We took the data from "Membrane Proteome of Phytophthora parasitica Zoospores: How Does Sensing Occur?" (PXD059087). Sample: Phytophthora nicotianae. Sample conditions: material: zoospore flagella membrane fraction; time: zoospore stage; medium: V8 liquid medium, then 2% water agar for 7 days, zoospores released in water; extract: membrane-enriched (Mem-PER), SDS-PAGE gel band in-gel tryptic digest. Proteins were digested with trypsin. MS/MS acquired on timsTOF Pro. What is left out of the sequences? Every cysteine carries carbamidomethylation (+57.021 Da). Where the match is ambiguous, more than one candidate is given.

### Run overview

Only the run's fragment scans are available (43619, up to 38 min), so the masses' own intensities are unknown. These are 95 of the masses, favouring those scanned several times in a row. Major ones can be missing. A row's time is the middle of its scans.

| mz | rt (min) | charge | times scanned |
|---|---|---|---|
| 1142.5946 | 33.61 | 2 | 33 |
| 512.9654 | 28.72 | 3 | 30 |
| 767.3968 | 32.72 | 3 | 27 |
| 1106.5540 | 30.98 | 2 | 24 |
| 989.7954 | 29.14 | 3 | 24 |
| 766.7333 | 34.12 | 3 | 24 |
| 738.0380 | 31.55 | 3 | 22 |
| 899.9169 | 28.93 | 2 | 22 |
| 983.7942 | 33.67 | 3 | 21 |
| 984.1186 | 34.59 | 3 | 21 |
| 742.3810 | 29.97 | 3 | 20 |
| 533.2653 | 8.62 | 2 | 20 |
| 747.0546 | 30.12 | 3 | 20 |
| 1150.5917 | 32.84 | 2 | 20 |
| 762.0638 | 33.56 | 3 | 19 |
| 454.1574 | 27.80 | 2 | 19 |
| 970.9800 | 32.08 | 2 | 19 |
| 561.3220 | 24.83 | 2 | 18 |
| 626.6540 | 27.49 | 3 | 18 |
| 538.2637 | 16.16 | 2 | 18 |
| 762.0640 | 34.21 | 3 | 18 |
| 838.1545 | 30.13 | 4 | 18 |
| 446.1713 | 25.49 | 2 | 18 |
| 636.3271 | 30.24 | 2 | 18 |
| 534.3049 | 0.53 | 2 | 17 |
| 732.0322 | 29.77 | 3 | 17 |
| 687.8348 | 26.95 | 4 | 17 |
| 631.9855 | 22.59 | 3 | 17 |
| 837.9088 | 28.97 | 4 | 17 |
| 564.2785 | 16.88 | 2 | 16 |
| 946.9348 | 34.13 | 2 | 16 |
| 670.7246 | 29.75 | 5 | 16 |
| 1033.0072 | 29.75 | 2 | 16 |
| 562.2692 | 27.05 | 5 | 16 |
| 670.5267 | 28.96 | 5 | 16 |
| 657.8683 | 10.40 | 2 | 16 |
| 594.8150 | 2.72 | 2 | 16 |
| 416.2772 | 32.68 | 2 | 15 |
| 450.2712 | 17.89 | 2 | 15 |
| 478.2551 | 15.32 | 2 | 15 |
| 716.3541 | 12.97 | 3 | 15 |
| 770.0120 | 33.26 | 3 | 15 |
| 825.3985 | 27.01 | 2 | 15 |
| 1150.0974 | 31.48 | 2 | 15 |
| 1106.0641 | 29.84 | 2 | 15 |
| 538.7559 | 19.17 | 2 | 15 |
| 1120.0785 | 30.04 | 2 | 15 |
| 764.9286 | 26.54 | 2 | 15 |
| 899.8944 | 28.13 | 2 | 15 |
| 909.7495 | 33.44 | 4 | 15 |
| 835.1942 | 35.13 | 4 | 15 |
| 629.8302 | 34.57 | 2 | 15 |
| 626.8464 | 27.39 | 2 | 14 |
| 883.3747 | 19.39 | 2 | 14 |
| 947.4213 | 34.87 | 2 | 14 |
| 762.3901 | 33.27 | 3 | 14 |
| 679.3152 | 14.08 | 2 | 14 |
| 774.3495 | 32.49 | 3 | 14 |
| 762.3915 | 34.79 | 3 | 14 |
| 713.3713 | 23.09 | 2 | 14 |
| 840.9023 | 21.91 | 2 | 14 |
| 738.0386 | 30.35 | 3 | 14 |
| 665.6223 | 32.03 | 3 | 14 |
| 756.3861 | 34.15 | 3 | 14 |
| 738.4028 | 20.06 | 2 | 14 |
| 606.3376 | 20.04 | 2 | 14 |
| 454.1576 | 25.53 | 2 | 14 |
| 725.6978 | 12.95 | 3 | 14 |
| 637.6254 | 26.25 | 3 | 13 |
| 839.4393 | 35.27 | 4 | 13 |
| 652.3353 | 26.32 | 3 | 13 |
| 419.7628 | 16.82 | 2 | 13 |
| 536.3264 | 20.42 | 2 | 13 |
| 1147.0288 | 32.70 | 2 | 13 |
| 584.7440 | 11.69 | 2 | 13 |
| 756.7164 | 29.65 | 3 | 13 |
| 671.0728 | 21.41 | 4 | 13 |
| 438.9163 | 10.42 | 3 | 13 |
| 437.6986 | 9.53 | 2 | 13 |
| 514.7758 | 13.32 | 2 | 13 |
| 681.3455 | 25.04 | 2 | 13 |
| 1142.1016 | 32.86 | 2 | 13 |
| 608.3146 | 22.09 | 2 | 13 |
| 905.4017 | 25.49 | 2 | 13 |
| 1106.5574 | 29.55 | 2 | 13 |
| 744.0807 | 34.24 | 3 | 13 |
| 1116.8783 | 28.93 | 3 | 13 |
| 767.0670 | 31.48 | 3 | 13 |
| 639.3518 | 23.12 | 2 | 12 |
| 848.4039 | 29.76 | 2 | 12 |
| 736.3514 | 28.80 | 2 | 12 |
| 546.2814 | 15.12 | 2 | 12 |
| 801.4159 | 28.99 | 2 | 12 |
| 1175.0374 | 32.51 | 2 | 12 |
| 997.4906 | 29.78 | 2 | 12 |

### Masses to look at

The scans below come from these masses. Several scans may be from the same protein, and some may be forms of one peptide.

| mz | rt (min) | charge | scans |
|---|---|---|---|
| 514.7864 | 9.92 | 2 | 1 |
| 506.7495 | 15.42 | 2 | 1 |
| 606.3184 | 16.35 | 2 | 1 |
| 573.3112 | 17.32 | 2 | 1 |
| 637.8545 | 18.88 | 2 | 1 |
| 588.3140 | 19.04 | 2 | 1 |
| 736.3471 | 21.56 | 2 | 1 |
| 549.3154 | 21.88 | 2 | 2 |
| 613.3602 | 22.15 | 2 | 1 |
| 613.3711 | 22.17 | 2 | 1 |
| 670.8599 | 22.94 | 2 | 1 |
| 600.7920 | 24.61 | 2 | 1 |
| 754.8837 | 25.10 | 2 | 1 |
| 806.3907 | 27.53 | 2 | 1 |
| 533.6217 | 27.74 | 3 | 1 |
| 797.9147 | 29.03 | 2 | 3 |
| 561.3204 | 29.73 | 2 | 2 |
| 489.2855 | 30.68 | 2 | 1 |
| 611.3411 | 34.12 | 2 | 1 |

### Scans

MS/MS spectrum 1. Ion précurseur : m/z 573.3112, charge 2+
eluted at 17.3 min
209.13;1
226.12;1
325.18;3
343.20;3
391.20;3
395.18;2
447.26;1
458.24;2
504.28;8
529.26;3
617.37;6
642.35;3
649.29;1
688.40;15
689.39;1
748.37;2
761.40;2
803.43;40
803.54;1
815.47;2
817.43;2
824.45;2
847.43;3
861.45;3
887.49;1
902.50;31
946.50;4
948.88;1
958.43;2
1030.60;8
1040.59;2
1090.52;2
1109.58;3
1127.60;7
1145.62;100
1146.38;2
Shortlist:
#1 DKVDAILSER (confidence 99%)
Ion assignments: b2-H2O at 226.12, b3-H2O at 325.18, b3 at 343.20, y3 at 391.20, y4 at 504.28, b5 at 529.26, y5 at 617.37, b6 at 642.35, y6 at 688.40, y7 at 803.43, b8-H2O at 824.45, y8 at 902.50, y9 at 1030.60, parent at 1145.62

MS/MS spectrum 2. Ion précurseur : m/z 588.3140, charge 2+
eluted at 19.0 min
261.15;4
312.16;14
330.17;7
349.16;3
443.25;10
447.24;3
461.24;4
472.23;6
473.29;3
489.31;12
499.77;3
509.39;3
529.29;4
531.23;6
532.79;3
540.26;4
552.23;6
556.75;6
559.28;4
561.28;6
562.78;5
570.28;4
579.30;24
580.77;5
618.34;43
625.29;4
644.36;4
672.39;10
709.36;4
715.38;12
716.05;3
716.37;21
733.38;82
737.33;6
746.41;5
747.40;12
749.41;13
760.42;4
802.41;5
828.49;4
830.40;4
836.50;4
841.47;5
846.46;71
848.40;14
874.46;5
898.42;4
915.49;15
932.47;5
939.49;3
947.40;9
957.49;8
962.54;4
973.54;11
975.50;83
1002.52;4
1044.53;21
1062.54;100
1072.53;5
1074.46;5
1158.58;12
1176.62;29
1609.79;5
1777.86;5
Shortlist:
#1 LSELDETQLK (confidence 99%)
Ion assignments: b3-H2O at 312.16, b3 at 330.17, b4 at 443.25, y4 at 489.31, b5-H2O at 540.26, parent-H2O^2+ at 579.30, y5 at 618.34, y6-H2O at 715.38, y6 at 733.38, y7 at 846.46, b8-H2O at 898.42, y8-H2O at 957.49, y8 at 975.50, y9-H2O at 1044.53, y9 at 1062.54

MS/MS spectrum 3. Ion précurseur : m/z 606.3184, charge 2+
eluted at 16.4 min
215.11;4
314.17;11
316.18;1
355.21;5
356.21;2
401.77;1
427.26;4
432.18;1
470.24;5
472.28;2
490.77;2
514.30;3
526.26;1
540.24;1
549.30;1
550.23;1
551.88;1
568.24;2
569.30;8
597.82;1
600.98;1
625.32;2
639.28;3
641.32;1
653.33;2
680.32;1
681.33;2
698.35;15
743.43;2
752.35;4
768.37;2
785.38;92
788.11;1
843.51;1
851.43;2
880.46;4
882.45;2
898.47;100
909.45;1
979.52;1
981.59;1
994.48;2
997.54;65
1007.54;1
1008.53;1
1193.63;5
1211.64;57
Shortlist:
#1 DVVLSEVDHAK (confidence 99%)
Ion assignments: b3 at 314.17, y3 at 355.21, y4 at 470.24, y5 at 569.30, b6-H2O at 625.32, y6-NH3 at 681.33, y6 at 698.35, y7 at 785.38, y8-H2O at 880.46, y8 at 898.47, y9-H2O at 979.52, b9 at 994.48, y9 at 997.54, parent at 1211.64

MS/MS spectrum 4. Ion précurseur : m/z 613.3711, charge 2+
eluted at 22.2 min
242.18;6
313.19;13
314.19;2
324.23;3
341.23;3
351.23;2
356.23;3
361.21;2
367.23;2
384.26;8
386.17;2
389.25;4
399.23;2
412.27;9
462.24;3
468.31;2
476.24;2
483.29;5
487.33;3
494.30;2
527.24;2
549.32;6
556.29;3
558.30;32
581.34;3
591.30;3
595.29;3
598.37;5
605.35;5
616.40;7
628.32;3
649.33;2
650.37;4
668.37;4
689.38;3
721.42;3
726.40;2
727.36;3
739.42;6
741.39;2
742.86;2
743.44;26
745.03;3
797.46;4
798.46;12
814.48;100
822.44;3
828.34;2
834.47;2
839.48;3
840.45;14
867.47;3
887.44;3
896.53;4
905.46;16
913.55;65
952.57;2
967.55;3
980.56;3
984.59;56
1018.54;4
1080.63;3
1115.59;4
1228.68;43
Shortlist:
#1 GALAVAQQQLVK (confidence 99%)
Ion assignments: b4 at 313.19, y7-NH3^2+ at 399.23, b6 at 483.29, y4 at 487.33, y5-NH3 at 598.37, b8 at 739.42, y6 at 743.44, y7-NH3 at 797.46, y7 at 814.48, a9 at 839.48, b9 at 867.47, y8-NH3 at 896.53, y8 at 913.55, a10 at 952.57, y9-NH3 at 967.55, b10 at 980.56, y9 at 984.59

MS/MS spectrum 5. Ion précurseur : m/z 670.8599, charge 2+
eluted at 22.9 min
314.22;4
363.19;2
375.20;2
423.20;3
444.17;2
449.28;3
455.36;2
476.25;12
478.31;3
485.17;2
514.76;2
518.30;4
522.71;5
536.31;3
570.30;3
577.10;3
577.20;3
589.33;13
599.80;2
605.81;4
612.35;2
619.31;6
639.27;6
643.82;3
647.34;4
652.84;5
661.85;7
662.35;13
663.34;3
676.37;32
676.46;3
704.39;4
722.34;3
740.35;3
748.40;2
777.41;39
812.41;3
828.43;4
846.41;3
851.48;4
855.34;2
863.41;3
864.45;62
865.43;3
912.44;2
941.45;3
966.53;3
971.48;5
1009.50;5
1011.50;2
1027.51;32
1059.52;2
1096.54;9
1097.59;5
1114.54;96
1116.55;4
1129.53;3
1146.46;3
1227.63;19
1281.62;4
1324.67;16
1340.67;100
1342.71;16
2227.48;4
Shortlist:
#1 LLSYSTSITAER (confidence 99%)
Ion assignments: y3 at 375.20, y4 at 476.25, y5 at 589.33, y11-NH3^2+ at 605.81, b6-H2O at 647.34, parent-H2O^2+ at 661.85, parent-NH3^2+ at 662.35, y6 at 676.37, y7 at 777.41, y8 at 864.45, b9 at 966.53, y9-H2O at 1009.50, y9 at 1027.51, y10-H2O at 1096.54, y10 at 1114.54, y11 at 1227.63

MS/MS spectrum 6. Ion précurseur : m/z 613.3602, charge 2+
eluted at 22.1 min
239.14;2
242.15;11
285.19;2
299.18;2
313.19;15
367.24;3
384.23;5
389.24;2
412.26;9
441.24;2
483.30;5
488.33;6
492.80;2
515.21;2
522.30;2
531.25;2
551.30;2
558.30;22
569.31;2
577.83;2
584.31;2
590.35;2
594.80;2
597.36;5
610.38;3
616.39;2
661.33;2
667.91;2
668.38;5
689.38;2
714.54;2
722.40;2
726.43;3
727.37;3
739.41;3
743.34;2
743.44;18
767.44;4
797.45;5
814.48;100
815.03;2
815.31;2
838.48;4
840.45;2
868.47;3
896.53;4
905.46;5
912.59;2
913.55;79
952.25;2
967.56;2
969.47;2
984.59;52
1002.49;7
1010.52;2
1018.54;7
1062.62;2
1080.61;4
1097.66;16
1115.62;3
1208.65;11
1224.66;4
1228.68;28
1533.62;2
Same precursor as scan 4 and at about the same time. Recurring here: scan 4's b4, b6, b8, y6, y7, y8 and y9.
Shortlist:
#1 GALAVAQQQLVK (confidence 90%)
Ion assignments: b3 at 242.15, a4 at 285.19, b4 at 313.19, b5 at 412.26, b6 at 483.30, y9^2+ at 492.80, b8-NH3 at 722.40, b8 at 739.41, y6 at 743.44, y7-NH3 at 797.45, y7 at 814.48, y8-NH3 at 896.53, y8 at 913.55, y9-NH3 at 967.56, y9 at 984.59, y10 at 1097.66

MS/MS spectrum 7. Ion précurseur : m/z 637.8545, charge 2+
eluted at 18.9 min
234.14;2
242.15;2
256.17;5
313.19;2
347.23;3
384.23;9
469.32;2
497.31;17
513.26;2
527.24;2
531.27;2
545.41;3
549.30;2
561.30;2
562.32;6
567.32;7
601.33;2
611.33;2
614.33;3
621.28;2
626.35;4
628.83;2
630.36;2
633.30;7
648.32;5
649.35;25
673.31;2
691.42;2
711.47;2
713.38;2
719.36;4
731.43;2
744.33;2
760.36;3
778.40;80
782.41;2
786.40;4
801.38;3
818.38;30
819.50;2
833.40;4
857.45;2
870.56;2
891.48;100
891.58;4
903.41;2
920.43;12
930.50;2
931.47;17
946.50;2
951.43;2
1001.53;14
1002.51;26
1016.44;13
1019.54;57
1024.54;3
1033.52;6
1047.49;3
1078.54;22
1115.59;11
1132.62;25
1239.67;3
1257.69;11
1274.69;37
Shortlist:
#1 AALQLESNTISK (confidence 99%)
Ion assignments: y2 at 234.14, internal LQ at 242.15, b3 at 256.17, internal ALQ at 313.19, y3 at 347.23, b4 at 384.23, a5 at 469.32, b5 at 497.31, y5 at 562.32, b6 at 626.35, y6 at 649.35, b7 at 713.38, y7 at 778.40, y8 at 891.48, y9-H2O at 1001.53, y9-NH3 at 1002.51, y9 at 1019.54, b10-NH3 at 1024.54, y10-NH3 at 1115.59, y10 at 1132.62

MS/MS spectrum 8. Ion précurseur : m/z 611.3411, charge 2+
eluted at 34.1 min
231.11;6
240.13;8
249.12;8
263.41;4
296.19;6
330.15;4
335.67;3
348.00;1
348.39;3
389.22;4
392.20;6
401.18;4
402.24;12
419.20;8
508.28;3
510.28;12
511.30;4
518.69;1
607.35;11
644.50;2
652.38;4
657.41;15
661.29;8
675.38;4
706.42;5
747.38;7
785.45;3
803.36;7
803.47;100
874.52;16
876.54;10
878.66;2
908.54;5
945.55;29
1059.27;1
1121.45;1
Shortlist:
#1 EFAAPVVDVFK (confidence 90%)
Ion assignments: a2 at 249.12, b3-H2O at 330.15, b4-H2O at 401.18, y7^2+ at 402.24, b4 at 419.20, y4 at 508.28, y5 at 607.35, y6 at 706.42, y7-H2O at 785.45, y7 at 803.47, y9 at 945.55

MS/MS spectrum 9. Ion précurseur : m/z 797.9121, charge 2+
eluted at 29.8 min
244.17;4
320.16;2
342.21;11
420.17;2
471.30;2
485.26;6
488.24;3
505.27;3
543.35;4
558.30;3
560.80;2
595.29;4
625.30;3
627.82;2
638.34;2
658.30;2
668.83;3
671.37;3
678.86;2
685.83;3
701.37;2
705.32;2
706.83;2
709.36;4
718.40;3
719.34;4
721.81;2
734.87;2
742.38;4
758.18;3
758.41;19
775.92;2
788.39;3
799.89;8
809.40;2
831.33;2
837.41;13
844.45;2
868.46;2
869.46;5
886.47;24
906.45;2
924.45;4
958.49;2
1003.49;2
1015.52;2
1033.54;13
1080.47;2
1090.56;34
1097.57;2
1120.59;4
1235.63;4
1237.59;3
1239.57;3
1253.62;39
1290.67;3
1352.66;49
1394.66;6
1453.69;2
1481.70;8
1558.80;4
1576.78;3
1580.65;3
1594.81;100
Shortlist:
#1 IEVYGFQSEANLPK (confidence 99%)
Ion assignments: y2 at 244.17, internal VYG at 320.16, b3 at 342.21, y4 at 471.30, b4 at 505.27, y6 at 671.37, b6 at 709.36, y7 at 758.41, b7 at 837.41, y8-H2O at 868.46, y8 at 886.47, b8-H2O at 906.45, b8 at 924.45, y9-H2O at 1015.52, y9 at 1033.54, y10 at 1090.56, y11 at 1253.62, y12 at 1352.66, y13 at 1481.70, parent at 1594.81

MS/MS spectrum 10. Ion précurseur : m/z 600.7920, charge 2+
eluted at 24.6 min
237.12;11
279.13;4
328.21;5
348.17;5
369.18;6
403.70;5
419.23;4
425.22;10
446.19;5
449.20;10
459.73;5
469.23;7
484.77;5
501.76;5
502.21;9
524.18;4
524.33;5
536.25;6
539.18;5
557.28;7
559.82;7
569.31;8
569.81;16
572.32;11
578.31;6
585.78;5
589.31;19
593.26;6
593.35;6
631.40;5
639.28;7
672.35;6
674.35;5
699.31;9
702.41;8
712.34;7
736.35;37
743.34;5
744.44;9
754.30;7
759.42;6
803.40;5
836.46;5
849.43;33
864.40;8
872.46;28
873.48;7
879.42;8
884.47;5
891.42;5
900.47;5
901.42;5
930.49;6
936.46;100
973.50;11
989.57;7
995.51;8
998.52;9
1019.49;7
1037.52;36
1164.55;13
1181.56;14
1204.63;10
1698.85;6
Shortlist:
#1 YTSLM[Oxidation]WVER (confidence 99%)
Ion assignments: a2 at 237.12, y6^2+ at 425.22, y7-H2O^2+ at 459.73, y4 at 589.31, y5-CH4SO at 672.35, y5 at 736.35, y6 at 849.43, y7-CH4SO at 872.46, b7-H2O at 879.42, y7 at 936.46, y8 at 1037.52

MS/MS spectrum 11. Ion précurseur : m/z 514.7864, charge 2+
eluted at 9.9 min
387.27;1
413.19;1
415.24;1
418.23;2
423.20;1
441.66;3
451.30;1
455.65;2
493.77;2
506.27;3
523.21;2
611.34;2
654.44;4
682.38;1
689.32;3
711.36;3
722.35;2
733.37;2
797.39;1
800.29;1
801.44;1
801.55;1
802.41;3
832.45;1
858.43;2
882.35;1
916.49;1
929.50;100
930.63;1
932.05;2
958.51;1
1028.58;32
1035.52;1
Shortlist: no peptide assigned

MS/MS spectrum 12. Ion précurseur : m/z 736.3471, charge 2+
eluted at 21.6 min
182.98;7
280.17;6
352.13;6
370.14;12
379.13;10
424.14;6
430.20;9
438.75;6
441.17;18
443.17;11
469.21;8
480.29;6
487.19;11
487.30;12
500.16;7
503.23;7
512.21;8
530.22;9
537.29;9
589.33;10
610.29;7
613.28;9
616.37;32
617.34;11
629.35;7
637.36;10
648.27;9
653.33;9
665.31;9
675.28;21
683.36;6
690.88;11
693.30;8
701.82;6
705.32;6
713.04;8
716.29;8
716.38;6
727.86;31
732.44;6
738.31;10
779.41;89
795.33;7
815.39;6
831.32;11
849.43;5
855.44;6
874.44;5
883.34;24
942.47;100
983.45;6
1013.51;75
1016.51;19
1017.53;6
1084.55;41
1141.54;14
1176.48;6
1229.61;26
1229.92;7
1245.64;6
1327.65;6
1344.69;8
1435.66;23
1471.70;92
Shortlist:
#1 ENSGAAYYEQLAR (confidence 90%)
Ion assignments: b4-H2O at 370.14, b5-H2O at 441.17, y4 at 487.30, b6-H2O at 512.21, b6 at 530.22, b7-H2O at 675.28, b7 at 693.30, y6 at 779.41, y7 at 942.47, y8 at 1013.51, y9 at 1084.55

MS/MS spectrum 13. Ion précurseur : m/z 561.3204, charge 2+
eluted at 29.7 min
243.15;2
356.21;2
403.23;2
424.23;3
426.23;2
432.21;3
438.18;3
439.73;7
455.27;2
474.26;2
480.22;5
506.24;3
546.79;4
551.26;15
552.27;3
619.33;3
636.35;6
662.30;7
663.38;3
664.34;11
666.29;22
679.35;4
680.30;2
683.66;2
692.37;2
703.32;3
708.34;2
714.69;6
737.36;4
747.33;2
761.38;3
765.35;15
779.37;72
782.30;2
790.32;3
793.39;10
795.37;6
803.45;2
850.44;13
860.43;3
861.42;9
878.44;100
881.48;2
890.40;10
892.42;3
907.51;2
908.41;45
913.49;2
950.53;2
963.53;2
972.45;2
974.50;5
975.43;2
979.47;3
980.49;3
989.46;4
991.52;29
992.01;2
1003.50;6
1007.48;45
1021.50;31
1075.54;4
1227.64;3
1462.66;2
Shortlist: no reliable match

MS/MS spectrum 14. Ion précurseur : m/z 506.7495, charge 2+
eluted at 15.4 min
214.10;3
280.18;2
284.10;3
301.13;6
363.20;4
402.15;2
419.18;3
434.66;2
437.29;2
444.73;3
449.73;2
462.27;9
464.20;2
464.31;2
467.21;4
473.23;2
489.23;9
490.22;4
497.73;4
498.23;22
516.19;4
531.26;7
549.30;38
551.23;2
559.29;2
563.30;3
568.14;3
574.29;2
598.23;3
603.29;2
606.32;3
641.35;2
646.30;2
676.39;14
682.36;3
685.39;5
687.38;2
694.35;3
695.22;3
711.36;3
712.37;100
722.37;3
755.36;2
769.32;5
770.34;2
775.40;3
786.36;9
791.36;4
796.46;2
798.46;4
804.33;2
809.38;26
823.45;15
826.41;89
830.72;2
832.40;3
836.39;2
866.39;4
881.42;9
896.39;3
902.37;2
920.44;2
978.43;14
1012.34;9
Shortlist:
#1 WNYSVSTR (confidence 99%)
Ion assignments: b2-NH3 at 284.10, b2 at 301.13, y3 at 363.20, y4 at 462.27, b3 at 464.20, parent-NH3^2+ at 498.23, y5 at 549.30, b4 at 551.23, y6-H2O at 694.35, y6 at 712.37, y7-NH3 at 809.38, y7 at 826.41

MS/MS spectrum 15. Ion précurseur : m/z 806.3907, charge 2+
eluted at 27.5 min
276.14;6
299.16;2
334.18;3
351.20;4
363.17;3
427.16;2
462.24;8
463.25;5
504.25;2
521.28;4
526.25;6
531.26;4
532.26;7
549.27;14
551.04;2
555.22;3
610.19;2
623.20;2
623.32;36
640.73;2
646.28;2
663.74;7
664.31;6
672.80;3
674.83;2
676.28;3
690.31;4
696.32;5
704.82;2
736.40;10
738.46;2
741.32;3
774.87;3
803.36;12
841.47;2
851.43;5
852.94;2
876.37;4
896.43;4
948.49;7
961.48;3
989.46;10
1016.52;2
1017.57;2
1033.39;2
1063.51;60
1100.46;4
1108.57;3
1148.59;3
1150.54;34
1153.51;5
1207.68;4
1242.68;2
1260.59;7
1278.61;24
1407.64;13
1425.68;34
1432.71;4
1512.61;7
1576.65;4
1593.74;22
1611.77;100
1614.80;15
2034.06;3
Shortlist:
#1 SVFQSPDDIPSYTR (confidence 99%)
Ion assignments: b3 at 334.18, internal FQS at 363.17, b4 at 462.24, y4 at 526.25, b5-H2O at 531.26, y9^2+ at 532.26, b5 at 549.27, y5 at 623.32, y12-NH3^2+ at 704.82, y6 at 736.40, y7 at 851.43, b8 at 876.37, b9 at 989.46, y9 at 1063.51, y10 at 1150.54, y11-H2O at 1260.59, y11 at 1278.61, y12-H2O at 1407.64, y12 at 1425.68, parent at 1611.77

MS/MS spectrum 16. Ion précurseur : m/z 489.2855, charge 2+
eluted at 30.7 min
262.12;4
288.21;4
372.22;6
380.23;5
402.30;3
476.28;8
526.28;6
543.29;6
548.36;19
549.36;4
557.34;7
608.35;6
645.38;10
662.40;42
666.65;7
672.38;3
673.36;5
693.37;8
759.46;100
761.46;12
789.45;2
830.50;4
Shortlist:
#1 FAPNFILR (confidence 99%)
Ion assignments: internal NF at 262.12, y2 at 288.21, y6^2+ at 380.23, y4 at 548.36, y5-NH3 at 645.38, y5 at 662.40, y6 at 759.46, y7 at 830.50

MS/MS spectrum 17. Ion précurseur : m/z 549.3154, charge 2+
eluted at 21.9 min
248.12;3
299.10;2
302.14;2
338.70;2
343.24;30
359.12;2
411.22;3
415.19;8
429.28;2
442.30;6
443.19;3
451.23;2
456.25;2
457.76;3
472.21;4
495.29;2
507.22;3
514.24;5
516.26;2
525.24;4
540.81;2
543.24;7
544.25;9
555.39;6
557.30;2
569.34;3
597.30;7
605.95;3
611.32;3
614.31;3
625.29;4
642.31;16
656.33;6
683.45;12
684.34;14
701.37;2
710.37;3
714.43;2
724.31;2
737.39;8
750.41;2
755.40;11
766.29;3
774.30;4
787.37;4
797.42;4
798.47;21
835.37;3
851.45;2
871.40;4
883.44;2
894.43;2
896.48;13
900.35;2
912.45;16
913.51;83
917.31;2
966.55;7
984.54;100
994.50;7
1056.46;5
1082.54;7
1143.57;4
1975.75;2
Shortlist:
#1 IADDQLVPVK (confidence 99%)
Ion assignments: y3 at 343.24, b4 at 415.19, y4 at 442.30, internal DQLV at 456.25, b5-H2O at 525.24, parent-NH3^2+ at 540.81, b5 at 543.24, y5 at 555.39, b6 at 656.33, y6 at 683.45, b7-H2O at 737.39, b7 at 755.40, y7 at 798.47, y8-NH3 at 896.48, y8 at 913.51, y9-H2O at 966.55, y9 at 984.54

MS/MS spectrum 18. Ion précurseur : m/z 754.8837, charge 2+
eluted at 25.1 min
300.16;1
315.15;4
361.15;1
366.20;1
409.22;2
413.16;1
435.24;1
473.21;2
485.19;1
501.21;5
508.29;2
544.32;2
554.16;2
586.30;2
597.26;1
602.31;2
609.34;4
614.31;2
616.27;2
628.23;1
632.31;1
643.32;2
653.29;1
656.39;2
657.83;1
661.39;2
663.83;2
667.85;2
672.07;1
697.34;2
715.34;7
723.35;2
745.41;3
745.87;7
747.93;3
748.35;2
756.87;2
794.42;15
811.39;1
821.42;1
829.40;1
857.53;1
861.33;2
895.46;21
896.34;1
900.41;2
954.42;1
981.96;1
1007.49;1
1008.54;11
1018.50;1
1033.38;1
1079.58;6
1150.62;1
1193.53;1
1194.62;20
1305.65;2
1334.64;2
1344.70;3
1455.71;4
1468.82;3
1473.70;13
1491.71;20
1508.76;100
Shortlist:
#1 WQDALTGQTVYAR (confidence 99%)
Ion assignments: b2 at 315.15, y3 at 409.22, a4 at 473.21, b4 at 501.21, y4 at 508.29, b5-NH3 at 597.26, y5 at 609.34, b6-H2O at 697.34, b6 at 715.34, parent-H2O^2+ at 745.87, y7 at 794.42, y8 at 895.46, b8 at 900.41, y9 at 1008.54, y10 at 1079.58, y11 at 1194.62, y12-NH3 at 1305.65, b12 at 1334.64, parent at 1508.76

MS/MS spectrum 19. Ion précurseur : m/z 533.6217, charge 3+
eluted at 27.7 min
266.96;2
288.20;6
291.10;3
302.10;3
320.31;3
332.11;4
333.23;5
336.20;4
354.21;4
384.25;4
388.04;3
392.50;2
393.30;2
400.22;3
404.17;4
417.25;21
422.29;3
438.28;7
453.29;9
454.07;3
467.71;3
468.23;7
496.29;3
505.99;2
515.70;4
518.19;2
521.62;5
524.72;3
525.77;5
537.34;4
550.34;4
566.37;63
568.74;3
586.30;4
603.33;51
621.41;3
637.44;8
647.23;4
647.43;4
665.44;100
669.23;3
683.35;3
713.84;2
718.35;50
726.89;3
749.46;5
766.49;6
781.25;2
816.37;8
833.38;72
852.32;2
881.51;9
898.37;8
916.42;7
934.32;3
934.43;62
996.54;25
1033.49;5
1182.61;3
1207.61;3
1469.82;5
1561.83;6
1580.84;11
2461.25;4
Shortlist:
#1 KPQVLVTDDWELR (confidence 99%)
Ion assignments: y2 at 288.20, b6^2+ at 333.23, b3-H2O at 336.20, b3 at 354.21, y3-NH3 at 400.22, y3 at 417.25, b4 at 453.29, y7^2+ at 467.71, internal TDDW at 518.19, internal PQVLV at 537.34, b5 at 566.37, y4-NH3 at 586.30, y4 at 603.33, a6 at 637.44, b6-H2O at 647.43, b6 at 665.44, y5 at 718.35, y12-H2O^2+ at 726.89, b7-NH3 at 749.46, b7 at 766.49, y6 at 833.38, b8 at 881.51, y7-H2O at 916.42, y7 at 934.43, b9 at 996.54, y8 at 1033.49, b10 at 1182.61

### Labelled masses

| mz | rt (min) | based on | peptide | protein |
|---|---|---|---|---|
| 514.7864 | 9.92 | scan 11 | no label | - |
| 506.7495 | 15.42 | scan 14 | WNYSVSTR | phospholipase D (A0A0W8DJ17) |
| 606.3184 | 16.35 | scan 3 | DVVLSEVDHAK | Uncharacterized protein (A0A0W8DW19) |
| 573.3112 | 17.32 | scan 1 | DKVDAILSER | BRO1 domain-containing protein (W2P1H6) |
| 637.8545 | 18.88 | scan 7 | AALQLESNTISK | BRO1 domain-containing protein (W2P1H6) |
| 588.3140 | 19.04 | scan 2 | LSELDETQLK | BRO1 domain-containing protein (W2P1H6) |
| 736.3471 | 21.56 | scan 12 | ENSGAAYYEQLAR | phospholipase D (A0A0W8DJ17) |
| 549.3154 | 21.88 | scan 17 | IADDQLVPVK | Uncharacterized protein (A0A0W8DW19) |
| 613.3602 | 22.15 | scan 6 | GALAVAQQQLVK | Uncharacterized protein (A0A0W8DW19) |
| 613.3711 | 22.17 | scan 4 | GALAVAQQQLVK | Uncharacterized protein (A0A0W8DW19) |
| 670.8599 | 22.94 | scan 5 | LLSYSTSITAER | BRO1 domain-containing protein (W2P1H6) |
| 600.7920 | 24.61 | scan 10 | YTSLM[Oxidation]WVER | Glucosidase II subunit alpha (W2P0H8) |
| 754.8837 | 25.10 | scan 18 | WQDALTGQTVYAR | BRO1 domain-containing protein (W2P1H6) |
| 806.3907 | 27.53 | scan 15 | SVFQSPDDIPSYTR | BRO1 domain-containing protein (W2P1H6) |
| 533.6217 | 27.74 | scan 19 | KPQVLVTDDWELR | Glucosidase II subunit alpha (W2P0H8) |
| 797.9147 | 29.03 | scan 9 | IEVYGFQSEANLPK | Glucosidase II subunit alpha (W2P0H8) |
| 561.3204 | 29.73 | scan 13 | no label | - |
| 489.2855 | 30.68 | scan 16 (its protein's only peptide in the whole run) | FAPNFILR | Uncharacterized protein (W2J9B4) (rests on one peptide) |
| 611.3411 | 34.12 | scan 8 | EFAAPVVDVFK | Uncharacterized protein (A0A0W8DW19) |

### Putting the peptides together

- Scans 1, 2, 5, 7, 15 and 18: 6 peptides of BRO1 domain-containing protein (L914_02028, W2P1H6). These scans cover residues 89-114, 189-201, 224-243 and 432-443 of its 617 residues.
- Scans 3, 4, 6, 8 and 17: 4 peptides of Uncharacterized protein (AM587_10013517, A0A0W8DW19). These scans cover residues 41-51, 74-84 and 122-143 of its 203 residues.
- Scans 9, 10 and 19: 3 peptides of Glucosidase II subunit alpha (L914_03087, W2P0H8). These scans cover residues 955-977 and 1002-1014 of its 1022 residues.
- Scans 12 and 14: 2 peptides of phospholipase D (AM588_10011372, A0A0W8DJ17). These scans cover residues 184-196 and 718-725 of its 1240 residues.